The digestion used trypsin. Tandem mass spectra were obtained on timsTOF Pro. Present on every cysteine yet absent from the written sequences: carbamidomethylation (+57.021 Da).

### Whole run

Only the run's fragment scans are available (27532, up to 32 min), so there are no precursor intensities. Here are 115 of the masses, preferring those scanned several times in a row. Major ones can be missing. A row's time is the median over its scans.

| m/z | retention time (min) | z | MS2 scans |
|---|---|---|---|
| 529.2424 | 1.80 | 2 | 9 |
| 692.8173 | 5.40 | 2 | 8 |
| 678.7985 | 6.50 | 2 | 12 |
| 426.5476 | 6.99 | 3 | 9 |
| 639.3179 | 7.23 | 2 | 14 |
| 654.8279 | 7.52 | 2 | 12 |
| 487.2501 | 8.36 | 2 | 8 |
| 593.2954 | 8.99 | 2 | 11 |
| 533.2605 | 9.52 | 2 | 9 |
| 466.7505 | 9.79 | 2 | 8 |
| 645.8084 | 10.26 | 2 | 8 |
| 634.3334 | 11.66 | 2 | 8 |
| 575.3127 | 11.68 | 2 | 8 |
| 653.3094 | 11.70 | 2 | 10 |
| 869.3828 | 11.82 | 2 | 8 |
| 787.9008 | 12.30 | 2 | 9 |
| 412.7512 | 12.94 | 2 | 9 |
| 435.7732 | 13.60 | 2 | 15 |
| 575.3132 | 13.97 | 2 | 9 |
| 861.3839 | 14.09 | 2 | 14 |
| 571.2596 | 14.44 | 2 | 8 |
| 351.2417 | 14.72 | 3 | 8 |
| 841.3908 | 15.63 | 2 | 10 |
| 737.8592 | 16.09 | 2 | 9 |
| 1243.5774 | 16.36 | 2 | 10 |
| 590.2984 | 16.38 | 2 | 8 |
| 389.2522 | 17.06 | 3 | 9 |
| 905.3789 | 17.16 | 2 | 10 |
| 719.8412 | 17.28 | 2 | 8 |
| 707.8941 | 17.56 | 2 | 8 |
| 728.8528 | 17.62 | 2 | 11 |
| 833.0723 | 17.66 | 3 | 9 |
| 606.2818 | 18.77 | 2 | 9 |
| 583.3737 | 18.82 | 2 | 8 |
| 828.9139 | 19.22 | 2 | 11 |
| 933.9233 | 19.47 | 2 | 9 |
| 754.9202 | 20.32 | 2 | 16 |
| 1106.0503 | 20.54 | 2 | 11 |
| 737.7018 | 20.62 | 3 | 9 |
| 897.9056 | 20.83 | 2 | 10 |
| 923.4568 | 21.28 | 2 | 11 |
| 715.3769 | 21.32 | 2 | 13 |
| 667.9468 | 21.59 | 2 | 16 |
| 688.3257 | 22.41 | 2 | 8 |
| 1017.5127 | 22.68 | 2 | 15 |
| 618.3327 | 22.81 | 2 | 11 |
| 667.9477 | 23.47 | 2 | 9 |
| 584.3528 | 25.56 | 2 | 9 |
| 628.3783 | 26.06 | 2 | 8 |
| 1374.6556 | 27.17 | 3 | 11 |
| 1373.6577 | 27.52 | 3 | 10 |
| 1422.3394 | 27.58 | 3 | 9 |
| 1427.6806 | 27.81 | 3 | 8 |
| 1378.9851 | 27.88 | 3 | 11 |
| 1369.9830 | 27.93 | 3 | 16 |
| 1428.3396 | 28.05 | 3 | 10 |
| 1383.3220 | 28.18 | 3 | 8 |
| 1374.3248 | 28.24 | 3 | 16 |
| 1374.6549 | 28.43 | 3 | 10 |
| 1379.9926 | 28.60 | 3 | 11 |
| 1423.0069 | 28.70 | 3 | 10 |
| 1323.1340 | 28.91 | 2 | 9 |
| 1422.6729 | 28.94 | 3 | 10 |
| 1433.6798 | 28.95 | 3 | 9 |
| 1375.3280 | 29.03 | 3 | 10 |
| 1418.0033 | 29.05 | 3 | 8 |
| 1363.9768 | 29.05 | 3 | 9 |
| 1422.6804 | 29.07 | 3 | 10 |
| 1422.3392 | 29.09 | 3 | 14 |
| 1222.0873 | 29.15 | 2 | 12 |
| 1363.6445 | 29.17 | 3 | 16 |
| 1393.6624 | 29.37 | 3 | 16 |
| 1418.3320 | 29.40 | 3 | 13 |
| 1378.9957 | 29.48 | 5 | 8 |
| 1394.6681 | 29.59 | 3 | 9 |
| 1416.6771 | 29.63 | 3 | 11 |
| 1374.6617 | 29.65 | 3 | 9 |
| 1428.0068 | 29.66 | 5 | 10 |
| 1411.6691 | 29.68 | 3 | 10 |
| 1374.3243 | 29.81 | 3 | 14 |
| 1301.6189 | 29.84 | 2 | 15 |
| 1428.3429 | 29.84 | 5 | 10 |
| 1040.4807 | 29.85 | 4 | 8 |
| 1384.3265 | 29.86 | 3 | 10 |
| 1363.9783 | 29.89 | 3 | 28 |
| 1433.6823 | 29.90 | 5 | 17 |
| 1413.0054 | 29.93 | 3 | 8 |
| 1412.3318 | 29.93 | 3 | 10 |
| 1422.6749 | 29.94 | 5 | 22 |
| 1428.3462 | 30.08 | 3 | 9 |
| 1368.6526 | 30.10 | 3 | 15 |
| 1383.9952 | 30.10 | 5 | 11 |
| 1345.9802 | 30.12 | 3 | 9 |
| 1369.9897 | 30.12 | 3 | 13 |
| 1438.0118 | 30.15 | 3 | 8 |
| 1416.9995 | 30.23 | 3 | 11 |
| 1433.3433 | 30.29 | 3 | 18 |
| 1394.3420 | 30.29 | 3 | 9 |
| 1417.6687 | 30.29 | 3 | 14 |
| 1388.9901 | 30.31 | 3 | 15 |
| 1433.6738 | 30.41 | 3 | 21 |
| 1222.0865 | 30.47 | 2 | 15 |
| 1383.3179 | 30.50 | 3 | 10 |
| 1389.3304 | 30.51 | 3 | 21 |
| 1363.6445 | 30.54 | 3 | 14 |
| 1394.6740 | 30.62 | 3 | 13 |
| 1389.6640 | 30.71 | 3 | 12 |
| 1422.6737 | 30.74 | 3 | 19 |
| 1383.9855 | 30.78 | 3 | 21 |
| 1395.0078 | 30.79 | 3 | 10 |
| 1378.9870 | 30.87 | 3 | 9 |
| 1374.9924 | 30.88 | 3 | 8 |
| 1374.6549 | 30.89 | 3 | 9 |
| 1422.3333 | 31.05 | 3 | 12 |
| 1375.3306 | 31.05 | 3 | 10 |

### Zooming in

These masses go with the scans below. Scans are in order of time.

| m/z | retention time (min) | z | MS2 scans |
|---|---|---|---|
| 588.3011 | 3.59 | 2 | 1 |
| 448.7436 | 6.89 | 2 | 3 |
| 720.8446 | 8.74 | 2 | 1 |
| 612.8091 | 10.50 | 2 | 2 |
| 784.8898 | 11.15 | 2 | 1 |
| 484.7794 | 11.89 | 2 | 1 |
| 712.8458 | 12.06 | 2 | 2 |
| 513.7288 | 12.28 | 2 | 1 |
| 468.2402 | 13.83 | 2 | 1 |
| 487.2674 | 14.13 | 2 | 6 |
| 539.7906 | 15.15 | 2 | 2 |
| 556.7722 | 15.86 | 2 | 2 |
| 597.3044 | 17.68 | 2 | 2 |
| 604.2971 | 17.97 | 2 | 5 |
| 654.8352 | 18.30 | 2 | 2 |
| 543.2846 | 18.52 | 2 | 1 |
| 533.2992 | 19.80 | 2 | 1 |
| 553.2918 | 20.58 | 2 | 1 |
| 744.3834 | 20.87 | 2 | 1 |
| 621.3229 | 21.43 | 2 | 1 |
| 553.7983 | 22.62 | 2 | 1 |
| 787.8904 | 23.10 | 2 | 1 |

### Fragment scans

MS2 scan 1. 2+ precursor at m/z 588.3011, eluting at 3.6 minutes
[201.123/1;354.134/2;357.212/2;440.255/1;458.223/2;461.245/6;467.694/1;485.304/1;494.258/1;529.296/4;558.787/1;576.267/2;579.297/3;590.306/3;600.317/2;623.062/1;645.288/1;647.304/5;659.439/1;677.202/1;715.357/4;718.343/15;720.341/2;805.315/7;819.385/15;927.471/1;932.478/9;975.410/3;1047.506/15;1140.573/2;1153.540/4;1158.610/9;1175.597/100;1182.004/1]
ID: KDLTAADGQTR
Probability: 0.99
Interpreted peaks:
- 461.245: y4+
- 576.267: y5+
- 647.304: y6+
- 718.343: y7+
- 819.385: y8+
- 932.478: y9+
- 1047.506: y10+
- 357.212: b3+
- 529.296: b5+
- 715.357: b7+
- 458.223: y9-NH3++
- 440.255: b4-H2O+
- 579.297: parent-H2O++
- 1175.597: parent+

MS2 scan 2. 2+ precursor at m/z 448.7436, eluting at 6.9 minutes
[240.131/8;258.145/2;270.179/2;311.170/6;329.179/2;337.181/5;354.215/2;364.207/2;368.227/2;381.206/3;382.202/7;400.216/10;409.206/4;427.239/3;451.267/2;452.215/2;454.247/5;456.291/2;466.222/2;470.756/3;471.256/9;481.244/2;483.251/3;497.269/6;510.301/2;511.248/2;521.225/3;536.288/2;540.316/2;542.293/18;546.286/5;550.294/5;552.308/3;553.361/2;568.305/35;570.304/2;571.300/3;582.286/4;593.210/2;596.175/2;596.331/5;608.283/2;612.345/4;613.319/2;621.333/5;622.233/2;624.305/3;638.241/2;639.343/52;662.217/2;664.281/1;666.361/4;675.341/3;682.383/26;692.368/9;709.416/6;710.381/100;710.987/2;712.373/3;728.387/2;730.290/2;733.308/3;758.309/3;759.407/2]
ID: KEAAPAAAPA
Probability: 0.90
Interpreted peaks:
- 258.145: b2+
- 329.179: b3+
- 400.216: b4+
- 497.269: b5+
- 568.305: b6+
- 639.343: b7+
- 710.381: b8+
- 240.131: b2-H2O+
- 311.170: b3-H2O+
- 382.202: b4-H2O+
- 550.294: b6-H2O+
- 621.333: b7-H2O+
- 692.368: b8-H2O+
- 682.383: a8+

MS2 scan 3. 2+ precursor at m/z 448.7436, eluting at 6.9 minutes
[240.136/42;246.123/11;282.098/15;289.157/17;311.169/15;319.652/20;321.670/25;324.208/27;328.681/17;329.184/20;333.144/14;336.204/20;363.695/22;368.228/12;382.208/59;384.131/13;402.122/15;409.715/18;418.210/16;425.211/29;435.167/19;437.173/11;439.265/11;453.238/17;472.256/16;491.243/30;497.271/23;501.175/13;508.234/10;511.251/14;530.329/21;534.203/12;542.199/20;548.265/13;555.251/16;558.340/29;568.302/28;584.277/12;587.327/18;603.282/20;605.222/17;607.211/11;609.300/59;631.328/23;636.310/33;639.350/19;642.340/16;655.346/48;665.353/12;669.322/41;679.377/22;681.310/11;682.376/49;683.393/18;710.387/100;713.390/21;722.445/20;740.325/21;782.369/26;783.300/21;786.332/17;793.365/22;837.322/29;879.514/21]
Same precursor as scan 2 and at about the same time. Recurring here: scan 2's b3+, b5+, b7+ and b8+.
ID: KEAAPAAAPA
Probability: 0.95
Interpreted peaks:
- 329.184: b3+
- 497.271: b5+
- 639.350: b7+
- 710.387: b8+
- 240.136: b2-H2O+
- 382.208: b4-H2O+

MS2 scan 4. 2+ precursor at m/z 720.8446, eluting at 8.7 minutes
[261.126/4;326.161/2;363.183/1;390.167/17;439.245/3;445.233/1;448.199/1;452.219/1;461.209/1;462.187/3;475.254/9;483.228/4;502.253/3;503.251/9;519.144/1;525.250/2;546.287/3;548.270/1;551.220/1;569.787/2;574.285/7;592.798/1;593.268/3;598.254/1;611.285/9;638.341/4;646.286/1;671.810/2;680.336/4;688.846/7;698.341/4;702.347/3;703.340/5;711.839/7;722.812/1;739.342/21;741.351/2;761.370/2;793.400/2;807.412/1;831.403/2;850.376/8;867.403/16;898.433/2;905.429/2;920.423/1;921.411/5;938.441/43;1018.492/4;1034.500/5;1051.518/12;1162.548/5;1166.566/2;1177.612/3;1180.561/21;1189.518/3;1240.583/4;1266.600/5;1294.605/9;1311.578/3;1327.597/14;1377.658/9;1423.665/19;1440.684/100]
ID: LM(ox)EIAQQQHAQQ
Probability: 0.99
Interpreted peaks:
- 483.228: y4+
- 611.285: y5+
- 739.342: y6+
- 867.403: y7+
- 938.441: y8+
- 1051.518: y9+
- 1180.561: y10+
- 1327.597: y11+
- 261.126: b2+
- 390.167: b3+
- 503.251: b4+
- 574.285: b5+
- 702.347: b6+
- 548.270: b9++
- 1166.566: b10+
- 1294.605: b11+
- 850.376: y7-NH3+
- 921.411: y8-NH3+
- 461.209: y8-NH3++
- 1034.500: y9-NH3+
- 1162.548: y10-H2O+
- 475.254: a4+
- 688.846: parent-CH4SO++
- 711.839: parent-H2O++
- 1440.684: parent+

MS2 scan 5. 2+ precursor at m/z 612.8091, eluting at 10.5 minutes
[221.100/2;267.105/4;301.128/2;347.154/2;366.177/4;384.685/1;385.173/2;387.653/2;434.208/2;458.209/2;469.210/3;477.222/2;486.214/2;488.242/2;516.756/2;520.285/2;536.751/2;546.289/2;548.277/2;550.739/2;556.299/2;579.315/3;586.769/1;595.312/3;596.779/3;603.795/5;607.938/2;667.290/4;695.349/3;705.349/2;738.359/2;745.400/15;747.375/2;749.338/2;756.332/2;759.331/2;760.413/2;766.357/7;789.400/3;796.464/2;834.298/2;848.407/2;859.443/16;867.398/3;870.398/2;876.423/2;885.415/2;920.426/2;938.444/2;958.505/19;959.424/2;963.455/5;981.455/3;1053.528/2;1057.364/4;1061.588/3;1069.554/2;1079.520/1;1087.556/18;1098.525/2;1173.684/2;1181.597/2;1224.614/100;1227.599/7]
ID: HEVNPQMTLR
Probability: 0.99
Interpreted peaks:
- 520.285: y4+
- 745.400: y6+
- 859.443: y7+
- 958.505: y8+
- 1087.556: y9+
- 267.105: b2+
- 366.177: b3+
- 469.210: b8++
- 1069.554: y9-H2O+
- 516.756: b9-H2O++
- 603.795: parent-H2O++
- 1224.614: parent+

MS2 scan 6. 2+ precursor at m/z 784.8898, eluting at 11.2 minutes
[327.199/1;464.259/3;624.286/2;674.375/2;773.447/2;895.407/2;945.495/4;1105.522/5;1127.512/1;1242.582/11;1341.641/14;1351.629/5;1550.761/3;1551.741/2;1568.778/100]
ID: NIVHCGDVGTGQIAK
Probability: 0.99
Interpreted peaks:
- 674.375: y7+
- 773.447: y8+
- 945.495: y10+
- 1105.522: y11+
- 1242.582: y12+
- 1341.641: y13+
- 327.199: b3+
- 464.259: b4+
- 624.286: b5+
- 895.407: b8+
- 1351.629: b13+
- 1568.778: parent+

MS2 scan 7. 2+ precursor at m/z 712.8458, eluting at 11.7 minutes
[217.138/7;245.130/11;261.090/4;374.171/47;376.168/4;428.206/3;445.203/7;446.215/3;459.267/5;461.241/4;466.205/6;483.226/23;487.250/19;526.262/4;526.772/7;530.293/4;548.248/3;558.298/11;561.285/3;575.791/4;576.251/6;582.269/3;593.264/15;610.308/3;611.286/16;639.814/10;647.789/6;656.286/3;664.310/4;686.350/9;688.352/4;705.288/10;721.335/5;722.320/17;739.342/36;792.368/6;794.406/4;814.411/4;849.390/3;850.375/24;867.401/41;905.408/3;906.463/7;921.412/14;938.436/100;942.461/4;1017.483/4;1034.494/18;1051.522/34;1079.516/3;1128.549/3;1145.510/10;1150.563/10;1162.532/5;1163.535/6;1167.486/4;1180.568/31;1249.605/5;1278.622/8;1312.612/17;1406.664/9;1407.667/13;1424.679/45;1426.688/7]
Against scan 4, this peptide measures about 16.00 Da lighter. The peaks in common include scan 4's y4+, y5+, y6+, y7+, y8+, y9+ and y10+. Moved by the same mass: that scan's b2+ to 245.130, b3+ to 374.171, b4+ to 487.250, b5+ to 558.298, b6+ to 686.350.
ID: LMEIAQQQHAQQ
Probability: 0.99
Interpreted peaks:
- 483.226: y4+
- 611.286: y5+
- 739.342: y6+
- 867.401: y7+
- 938.436: y8+
- 1051.522: y9+
- 526.262: y9++
- 1180.568: y10+
- 245.130: b2+
- 374.171: b3+
- 487.250: b4+
- 558.298: b5+
- 686.350: b6+
- 814.411: b7+
- 942.461: b8+
- 1079.516: b9+
- 1150.563: b10+
- 575.791: b10++
- 1278.622: b11+
- 639.814: b11++
- 466.205: y4-NH3+
- 722.320: y6-NH3+
- 850.375: y7-NH3+
- 921.412: y8-NH3+
- 1034.494: y9-NH3+
- 1162.532: y10-H2O+
- 1163.535: y10-NH3+
- 582.269: y10-NH3++
- 647.789: y11-NH3++
- 217.138: a2+
- 1424.679: parent+
- 261.090: internal ME

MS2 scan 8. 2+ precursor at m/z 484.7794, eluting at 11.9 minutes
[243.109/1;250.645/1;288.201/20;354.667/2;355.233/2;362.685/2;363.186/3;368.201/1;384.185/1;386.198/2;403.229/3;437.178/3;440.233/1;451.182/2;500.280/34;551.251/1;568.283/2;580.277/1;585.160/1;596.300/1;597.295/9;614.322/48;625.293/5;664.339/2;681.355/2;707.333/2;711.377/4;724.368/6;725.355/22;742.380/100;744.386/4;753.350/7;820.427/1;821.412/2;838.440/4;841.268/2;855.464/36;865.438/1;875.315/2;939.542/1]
ID: ILQNPDIR
Probability: 0.99
Interpreted peaks:
- 288.201: y2+
- 403.229: y3+
- 500.280: y4+
- 250.645: y4++
- 614.322: y5+
- 742.380: y6+
- 855.464: y7+
- 355.233: b3+
- 681.355: b6+
- 386.198: y3-NH3+
- 597.295: y5-NH3+
- 724.368: y6-H2O+
- 725.355: y6-NH3+
- 362.685: y6-H2O++
- 363.186: y6-NH3++
- 838.440: y7-NH3+
- 243.109: internal QN

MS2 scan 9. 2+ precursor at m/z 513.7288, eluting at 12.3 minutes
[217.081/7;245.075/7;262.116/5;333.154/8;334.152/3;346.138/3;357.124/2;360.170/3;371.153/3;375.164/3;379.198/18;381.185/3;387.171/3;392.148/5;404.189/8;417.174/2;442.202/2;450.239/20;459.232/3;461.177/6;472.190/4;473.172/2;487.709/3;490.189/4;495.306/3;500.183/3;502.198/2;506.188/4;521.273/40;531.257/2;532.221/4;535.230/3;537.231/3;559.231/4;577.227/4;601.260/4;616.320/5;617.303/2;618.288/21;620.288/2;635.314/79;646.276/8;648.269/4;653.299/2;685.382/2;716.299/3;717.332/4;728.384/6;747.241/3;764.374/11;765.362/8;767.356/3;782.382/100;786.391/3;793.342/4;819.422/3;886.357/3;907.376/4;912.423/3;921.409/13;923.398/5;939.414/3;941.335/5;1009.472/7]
ID: DEFNAAMTK
Probability: 0.99
Interpreted peaks:
- 379.198: y3+
- 450.239: y4+
- 521.273: y5+
- 635.314: y6+
- 782.382: y7+
- 245.075: b2+
- 392.148: b3+
- 506.188: b4+
- 577.227: b5+
- 648.269: b6+
- 617.303: y6-H2O+
- 618.288: y6-NH3+
- 764.374: y7-H2O+
- 765.362: y7-NH3+
- 217.081: a2+
- 262.116: internal FN
- 333.154: internal FNA
- 404.189: internal FNAA

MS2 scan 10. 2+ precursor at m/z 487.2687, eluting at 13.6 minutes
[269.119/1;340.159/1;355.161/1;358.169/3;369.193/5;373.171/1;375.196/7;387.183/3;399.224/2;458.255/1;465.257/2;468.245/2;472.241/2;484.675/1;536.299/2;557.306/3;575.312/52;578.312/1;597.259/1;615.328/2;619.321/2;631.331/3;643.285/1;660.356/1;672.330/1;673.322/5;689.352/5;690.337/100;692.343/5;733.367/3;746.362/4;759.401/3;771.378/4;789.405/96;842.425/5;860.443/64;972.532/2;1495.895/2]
ID: LAVDSIAER
Probability: 0.99
Interpreted peaks:
- 375.196: y3+
- 575.312: y5+
- 690.337: y6+
- 789.405: y7+
- 860.443: y8+
- 399.224: b4+
- 358.169: y3-NH3+
- 557.306: y5-H2O+
- 672.330: y6-H2O+
- 842.425: y8-H2O+
- 468.245: b5-H2O+
- 373.171: internal AVDS
- 387.183: internal DSIA

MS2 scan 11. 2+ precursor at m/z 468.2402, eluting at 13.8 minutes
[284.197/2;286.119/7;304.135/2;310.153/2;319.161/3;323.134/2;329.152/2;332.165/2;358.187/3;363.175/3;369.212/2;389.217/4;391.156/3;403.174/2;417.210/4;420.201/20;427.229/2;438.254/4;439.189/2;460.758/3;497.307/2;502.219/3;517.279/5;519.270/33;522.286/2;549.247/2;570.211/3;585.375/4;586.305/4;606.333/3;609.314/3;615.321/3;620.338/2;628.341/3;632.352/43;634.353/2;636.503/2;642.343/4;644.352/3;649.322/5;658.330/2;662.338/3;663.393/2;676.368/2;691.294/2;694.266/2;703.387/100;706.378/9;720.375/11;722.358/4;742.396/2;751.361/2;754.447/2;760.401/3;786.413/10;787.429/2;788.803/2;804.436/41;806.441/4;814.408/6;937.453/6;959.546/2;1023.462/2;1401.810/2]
ID: MTAIACLR
Probability: 0.75
Interpreted peaks:
- 519.270: y4+
- 632.352: y5+
- 703.387: y6+
- 804.436: y7+
- 304.135: b3+
- 417.210: b4+
- 615.321: y5-NH3+
- 286.119: b3-H2O+
- 389.217: a4+

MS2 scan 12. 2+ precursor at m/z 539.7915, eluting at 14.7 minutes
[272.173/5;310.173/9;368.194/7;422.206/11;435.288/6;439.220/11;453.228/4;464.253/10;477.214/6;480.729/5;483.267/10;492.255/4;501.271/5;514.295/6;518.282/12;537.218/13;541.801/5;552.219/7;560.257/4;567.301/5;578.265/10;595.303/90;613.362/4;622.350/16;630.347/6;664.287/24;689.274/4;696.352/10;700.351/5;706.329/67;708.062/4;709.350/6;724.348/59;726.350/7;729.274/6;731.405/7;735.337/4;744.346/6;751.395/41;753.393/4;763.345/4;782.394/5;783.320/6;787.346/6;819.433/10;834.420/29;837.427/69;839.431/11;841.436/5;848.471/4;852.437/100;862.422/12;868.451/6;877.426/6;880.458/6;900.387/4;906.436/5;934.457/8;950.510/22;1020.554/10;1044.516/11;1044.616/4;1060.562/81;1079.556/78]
ID: QILEGVEYK
Probability: 0.99
Interpreted peaks:
- 310.173: y2+
- 595.303: y5+
- 724.348: y6+
- 837.427: y7+
- 950.510: y8+
- 706.329: y6-H2O+
- 622.350: b6-H2O+
- 751.395: b7-H2O+

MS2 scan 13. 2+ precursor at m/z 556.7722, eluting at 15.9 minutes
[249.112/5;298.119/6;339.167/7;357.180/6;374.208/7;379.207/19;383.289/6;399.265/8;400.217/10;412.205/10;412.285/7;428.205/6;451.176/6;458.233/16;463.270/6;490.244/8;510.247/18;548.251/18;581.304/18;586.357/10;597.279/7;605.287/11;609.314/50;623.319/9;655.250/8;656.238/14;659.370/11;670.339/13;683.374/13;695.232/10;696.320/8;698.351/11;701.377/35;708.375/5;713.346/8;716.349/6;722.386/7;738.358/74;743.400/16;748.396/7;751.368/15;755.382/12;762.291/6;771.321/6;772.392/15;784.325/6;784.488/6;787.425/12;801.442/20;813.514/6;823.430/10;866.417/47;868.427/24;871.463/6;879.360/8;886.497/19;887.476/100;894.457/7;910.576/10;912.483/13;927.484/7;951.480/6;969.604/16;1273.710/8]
ID: HQLMVEQLD
Probability: 0.95
Interpreted peaks:
- 379.207: b3+
- 510.247: b4+
- 609.314: b5+
- 738.358: b6+
- 866.417: b7+

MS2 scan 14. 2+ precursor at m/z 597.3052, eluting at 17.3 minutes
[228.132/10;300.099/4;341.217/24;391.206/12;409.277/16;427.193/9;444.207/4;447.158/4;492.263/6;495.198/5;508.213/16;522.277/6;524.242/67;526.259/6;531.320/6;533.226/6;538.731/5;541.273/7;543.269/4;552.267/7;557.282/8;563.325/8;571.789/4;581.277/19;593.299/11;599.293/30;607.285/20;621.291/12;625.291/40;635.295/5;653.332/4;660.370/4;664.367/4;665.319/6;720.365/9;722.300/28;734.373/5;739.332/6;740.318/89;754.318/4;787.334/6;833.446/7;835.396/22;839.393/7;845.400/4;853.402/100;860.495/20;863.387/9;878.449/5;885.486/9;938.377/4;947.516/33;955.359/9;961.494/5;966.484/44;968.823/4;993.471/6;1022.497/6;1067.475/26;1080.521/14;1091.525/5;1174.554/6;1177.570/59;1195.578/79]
ID: INIIDTPGHVD
Probability: 0.90
Other possibilities: LNIIDTPGHVD [0.10]
Interpreted peaks for the leading candidate:
- 427.193: y4+
- 524.242: y5+
- 625.291: y6+
- 740.318: y7+
- 853.402: y8+
- 966.484: y9+
- 1080.521: y10+
- 228.132: b2+
- 341.217: b3+
- 961.494: b9+
- 607.285: y6-H2O+
- 722.300: y7-H2O+
- 835.396: y8-H2O+
- 522.277: b10-NH3++
- 391.206: internal PGHV

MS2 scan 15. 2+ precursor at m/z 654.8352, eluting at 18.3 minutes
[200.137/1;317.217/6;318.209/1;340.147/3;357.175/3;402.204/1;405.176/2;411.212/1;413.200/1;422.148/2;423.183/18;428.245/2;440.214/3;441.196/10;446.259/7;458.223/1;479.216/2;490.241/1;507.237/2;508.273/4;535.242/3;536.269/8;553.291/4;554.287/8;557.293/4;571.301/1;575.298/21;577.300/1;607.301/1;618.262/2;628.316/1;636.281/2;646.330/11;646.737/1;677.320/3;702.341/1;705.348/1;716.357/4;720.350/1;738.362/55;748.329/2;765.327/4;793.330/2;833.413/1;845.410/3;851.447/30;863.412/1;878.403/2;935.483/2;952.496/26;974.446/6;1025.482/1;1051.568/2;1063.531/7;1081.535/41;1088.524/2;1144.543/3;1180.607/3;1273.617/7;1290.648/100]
ID: QVETLYEELGK
Probability: 0.99
Interpreted peaks:
- 317.217: y3+
- 446.259: y4+
- 575.298: y5+
- 738.362: y6+
- 851.447: y7+
- 952.496: y8+
- 1081.535: y9+
- 1180.607: y10+
- 357.175: b3+
- 458.223: b4+
- 571.301: b5+
- 863.412: b7+
- 428.245: y4-H2O+
- 557.293: y5-H2O+
- 720.350: y6-H2O+
- 1063.531: y9-H2O+
- 340.147: b3-NH3+
- 440.214: b4-H2O+
- 441.196: b4-NH3+
- 553.291: b5-H2O+
- 716.357: b6-H2O+
- 974.446: b8-H2O+
- 1144.543: b10-H2O+
- 200.137: a2+

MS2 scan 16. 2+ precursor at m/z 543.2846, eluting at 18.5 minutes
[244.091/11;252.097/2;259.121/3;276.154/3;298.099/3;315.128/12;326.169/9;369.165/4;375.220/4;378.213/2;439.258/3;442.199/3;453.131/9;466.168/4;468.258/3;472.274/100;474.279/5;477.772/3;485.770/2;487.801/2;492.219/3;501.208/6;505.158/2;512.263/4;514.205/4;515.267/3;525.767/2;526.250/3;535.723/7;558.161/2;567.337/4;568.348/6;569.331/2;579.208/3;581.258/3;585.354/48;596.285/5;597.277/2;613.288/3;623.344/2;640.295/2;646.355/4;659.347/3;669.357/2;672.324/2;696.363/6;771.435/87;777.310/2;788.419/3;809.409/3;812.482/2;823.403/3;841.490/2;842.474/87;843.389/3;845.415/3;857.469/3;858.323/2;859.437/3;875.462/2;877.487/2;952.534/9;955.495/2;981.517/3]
ID: DQAWLPVEK
Probability: 0.99
Interpreted peaks:
- 276.154: y2+
- 375.220: y3+
- 472.274: y4+
- 585.354: y5+
- 771.435: y6+
- 842.474: y7+
- 485.770: y8++
- 244.091: b2+
- 315.128: b3+
- 501.208: b4+
- 298.099: b3-NH3+
- 596.285: b5-H2O+
- 326.169: internal PVE
- 468.258: internal AWLP

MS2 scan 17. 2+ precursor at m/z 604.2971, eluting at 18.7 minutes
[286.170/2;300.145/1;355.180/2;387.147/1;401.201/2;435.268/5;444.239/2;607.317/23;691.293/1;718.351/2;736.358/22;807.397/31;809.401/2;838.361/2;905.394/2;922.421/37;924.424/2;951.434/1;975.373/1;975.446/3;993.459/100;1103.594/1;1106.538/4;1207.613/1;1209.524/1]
ID: TIADAEGDIFR
Probability: 0.99
Interpreted peaks:
- 435.268: y3+
- 607.317: y5+
- 736.358: y6+
- 807.397: y7+
- 922.421: y8+
- 993.459: y9+
- 1106.538: y10+
- 401.201: b4+
- 718.351: y6-H2O+
- 905.394: y8-NH3+
- 975.446: y9-H2O+
- 387.147: internal ADAE

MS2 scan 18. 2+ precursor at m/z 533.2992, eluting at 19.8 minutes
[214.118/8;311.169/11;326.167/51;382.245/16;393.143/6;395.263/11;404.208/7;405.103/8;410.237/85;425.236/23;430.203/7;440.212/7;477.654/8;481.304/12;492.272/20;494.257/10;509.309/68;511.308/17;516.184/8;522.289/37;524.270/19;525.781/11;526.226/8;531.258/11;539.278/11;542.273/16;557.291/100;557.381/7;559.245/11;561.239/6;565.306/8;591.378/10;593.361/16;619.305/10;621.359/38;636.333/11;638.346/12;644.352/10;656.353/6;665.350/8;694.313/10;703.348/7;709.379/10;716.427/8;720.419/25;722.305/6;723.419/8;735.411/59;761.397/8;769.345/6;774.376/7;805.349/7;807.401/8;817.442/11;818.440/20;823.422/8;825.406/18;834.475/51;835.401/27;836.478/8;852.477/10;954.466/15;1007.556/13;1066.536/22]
ID: VNPVVPEVVN
Probability: 0.99
Interpreted peaks:
- 557.291: y5+
- 656.353: y6+
- 852.477: y8+
- 214.118: b2+
- 311.169: b3+
- 410.237: b4+
- 509.309: b5+
- 735.411: b7+
- 834.475: b8+
- 539.278: y5-H2O+
- 638.346: y6-H2O+
- 492.272: b5-NH3+
- 817.442: b8-NH3+
- 382.245: a4+
- 326.167: internal VPE
- 425.236: internal VVPE
- 522.289: internal PVVPE
- 621.359: internal PVVPEV

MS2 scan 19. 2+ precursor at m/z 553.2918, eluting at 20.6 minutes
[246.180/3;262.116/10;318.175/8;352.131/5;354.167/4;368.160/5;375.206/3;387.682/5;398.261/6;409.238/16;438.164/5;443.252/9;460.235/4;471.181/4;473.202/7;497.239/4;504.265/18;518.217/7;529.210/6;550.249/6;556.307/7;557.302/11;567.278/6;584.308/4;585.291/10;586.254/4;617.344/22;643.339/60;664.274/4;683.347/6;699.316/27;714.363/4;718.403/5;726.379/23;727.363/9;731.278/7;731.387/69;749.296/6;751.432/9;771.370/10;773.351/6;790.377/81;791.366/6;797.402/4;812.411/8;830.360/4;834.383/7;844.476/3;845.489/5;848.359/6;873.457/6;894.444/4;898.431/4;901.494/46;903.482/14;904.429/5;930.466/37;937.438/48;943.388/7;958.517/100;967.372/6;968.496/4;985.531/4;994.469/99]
ID: FGGINLEDIK
Probability: 0.99
Interpreted peaks:
- 504.265: y4+
- 617.344: y5+
- 731.387: y6+
- 844.476: y7+
- 901.494: y8+
- 958.517: y9+
- 262.116: b3+
- 375.206: b4+
- 714.363: y6-NH3+
- 584.308: b6-H2O+

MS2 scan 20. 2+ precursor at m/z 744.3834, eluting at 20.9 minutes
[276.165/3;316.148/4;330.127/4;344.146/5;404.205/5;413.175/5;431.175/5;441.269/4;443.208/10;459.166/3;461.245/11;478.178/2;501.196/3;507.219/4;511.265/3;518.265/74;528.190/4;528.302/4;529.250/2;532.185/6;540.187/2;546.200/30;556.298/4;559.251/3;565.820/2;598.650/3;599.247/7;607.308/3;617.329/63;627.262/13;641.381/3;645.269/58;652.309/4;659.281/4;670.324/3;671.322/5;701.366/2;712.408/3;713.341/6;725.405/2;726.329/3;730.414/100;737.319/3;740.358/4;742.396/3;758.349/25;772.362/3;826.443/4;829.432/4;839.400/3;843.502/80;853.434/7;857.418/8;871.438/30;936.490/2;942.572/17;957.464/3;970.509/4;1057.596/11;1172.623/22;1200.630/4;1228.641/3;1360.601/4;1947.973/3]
ID: SDIDDVILVGGQTR
Probability: 0.99
Interpreted peaks:
- 276.165: y2+
- 461.245: y4+
- 518.265: y5+
- 617.329: y6+
- 730.414: y7+
- 843.502: y8+
- 942.572: y9+
- 1057.596: y10+
- 1172.623: y11+
- 316.148: b3+
- 431.175: b4+
- 546.200: b5+
- 645.269: b6+
- 758.349: b7+
- 871.438: b8+
- 970.509: b9+
- 712.408: y7-H2O+
- 528.190: b5-H2O+
- 627.262: b6-H2O+
- 853.434: b8-H2O+
- 330.127: internal DDV
- 344.146: internal DID
- 441.269: internal DVIL
- 443.208: internal IDDV
- 459.166: internal DIDD

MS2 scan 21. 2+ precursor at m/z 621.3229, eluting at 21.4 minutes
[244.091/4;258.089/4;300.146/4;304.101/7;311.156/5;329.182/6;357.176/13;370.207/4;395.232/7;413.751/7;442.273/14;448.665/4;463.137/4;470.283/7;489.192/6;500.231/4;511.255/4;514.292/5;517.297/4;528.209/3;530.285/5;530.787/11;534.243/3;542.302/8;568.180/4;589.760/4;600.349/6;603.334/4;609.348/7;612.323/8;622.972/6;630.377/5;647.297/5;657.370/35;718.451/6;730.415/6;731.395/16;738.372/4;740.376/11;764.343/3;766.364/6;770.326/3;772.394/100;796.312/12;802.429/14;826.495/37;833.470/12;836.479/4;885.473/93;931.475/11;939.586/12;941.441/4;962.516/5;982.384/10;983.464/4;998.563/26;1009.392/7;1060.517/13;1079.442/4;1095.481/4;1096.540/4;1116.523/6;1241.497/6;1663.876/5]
ID: GGELIDGGPWLK
Probability: 0.90
Interpreted peaks:
- 600.349: y5+
- 657.370: y6+
- 772.394: y7+
- 885.473: y8+
- 998.563: y9+
- 244.091: b3+
- 357.176: b4+
- 329.182: a4+
- 612.323: parent-H2O++

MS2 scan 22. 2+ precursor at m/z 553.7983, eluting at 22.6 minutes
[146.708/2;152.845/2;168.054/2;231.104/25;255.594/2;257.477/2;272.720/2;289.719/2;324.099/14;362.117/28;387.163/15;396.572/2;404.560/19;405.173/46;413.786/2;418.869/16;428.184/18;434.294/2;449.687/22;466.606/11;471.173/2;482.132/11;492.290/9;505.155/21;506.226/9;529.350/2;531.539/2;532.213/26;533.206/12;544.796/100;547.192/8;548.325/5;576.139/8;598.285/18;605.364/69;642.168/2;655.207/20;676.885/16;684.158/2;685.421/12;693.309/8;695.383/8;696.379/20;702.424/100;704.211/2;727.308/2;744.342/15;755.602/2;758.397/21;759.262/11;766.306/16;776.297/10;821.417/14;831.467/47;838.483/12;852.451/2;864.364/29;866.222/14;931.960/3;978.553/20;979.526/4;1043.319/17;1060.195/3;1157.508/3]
ID: QFEPLFGLR
Probability: 0.95
Interpreted peaks:
- 492.290: y4+
- 702.424: y6+
- 831.467: y7+
- 405.173: b3+
- 387.163: b3-H2O+
- 598.285: b5-NH3+
- 544.796: parent-H2O++

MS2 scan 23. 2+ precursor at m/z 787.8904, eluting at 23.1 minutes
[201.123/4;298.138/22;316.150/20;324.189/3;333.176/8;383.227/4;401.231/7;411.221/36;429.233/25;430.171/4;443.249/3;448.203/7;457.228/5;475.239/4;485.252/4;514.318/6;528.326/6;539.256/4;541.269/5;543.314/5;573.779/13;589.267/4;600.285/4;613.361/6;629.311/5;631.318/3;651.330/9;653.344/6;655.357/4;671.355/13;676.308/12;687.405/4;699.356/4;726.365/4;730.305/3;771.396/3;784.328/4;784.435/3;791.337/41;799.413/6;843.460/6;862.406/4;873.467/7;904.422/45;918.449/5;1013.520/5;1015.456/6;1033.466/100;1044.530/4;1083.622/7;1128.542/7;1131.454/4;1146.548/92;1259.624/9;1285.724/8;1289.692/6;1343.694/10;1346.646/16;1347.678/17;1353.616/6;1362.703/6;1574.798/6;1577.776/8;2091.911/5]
ID: DISIIEIDEVDGEK
Probability: 0.99
Interpreted peaks:
- 333.176: y3+
- 448.203: y4+
- 676.308: y6+
- 791.337: y7+
- 904.422: y8+
- 1033.466: y9+
- 1146.548: y10+
- 573.779: y10++
- 1259.624: y11+
- 1346.646: y12+
- 316.150: b3+
- 429.233: b4+
- 671.355: b6+
- 784.435: b7+
- 1015.456: y9-H2O+
- 1128.542: y10-H2O+
- 298.138: b3-H2O+
- 411.221: b4-H2O+
- 653.344: b6-H2O+
- 201.123: a2+
- 443.249: internal SIIE
- 457.228: internal IDEV

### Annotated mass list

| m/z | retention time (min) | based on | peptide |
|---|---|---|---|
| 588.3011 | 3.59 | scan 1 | KDLTAADGQTR |
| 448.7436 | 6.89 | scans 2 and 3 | KEAAPAAAPA |
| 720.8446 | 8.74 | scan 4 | LM(ox)EIAQQQHAQQ |
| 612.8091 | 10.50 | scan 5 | HEVNPQMTLR |
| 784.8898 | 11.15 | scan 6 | NIVHCGDVGTGQIAK |
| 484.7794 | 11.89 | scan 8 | ILQNPDIR |
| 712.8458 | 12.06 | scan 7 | LMEIAQQQHAQQ |
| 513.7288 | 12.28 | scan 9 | DEFNAAMTK |
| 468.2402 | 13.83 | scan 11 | MTAIACLR (uncertain) |
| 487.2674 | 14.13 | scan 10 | LAVDSIAER |
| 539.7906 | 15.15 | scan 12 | QILEGVEYK |
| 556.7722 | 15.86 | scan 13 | HQLMVEQLD |
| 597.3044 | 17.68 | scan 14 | INIIDTPGHVD |
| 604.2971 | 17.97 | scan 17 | TIADAEGDIFR |
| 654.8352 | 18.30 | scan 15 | QVETLYEELGK |
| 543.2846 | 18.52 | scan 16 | DQAWLPVEK |
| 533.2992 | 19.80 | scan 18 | VNPVVPEVVN |
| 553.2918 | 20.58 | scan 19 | FGGINLEDIK |
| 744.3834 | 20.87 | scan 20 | SDIDDVILVGGQTR |
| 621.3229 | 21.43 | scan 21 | GGELIDGGPWLK |
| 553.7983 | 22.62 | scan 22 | QFEPLFGLR |
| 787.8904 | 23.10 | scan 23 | DISIIEIDEVDGEK |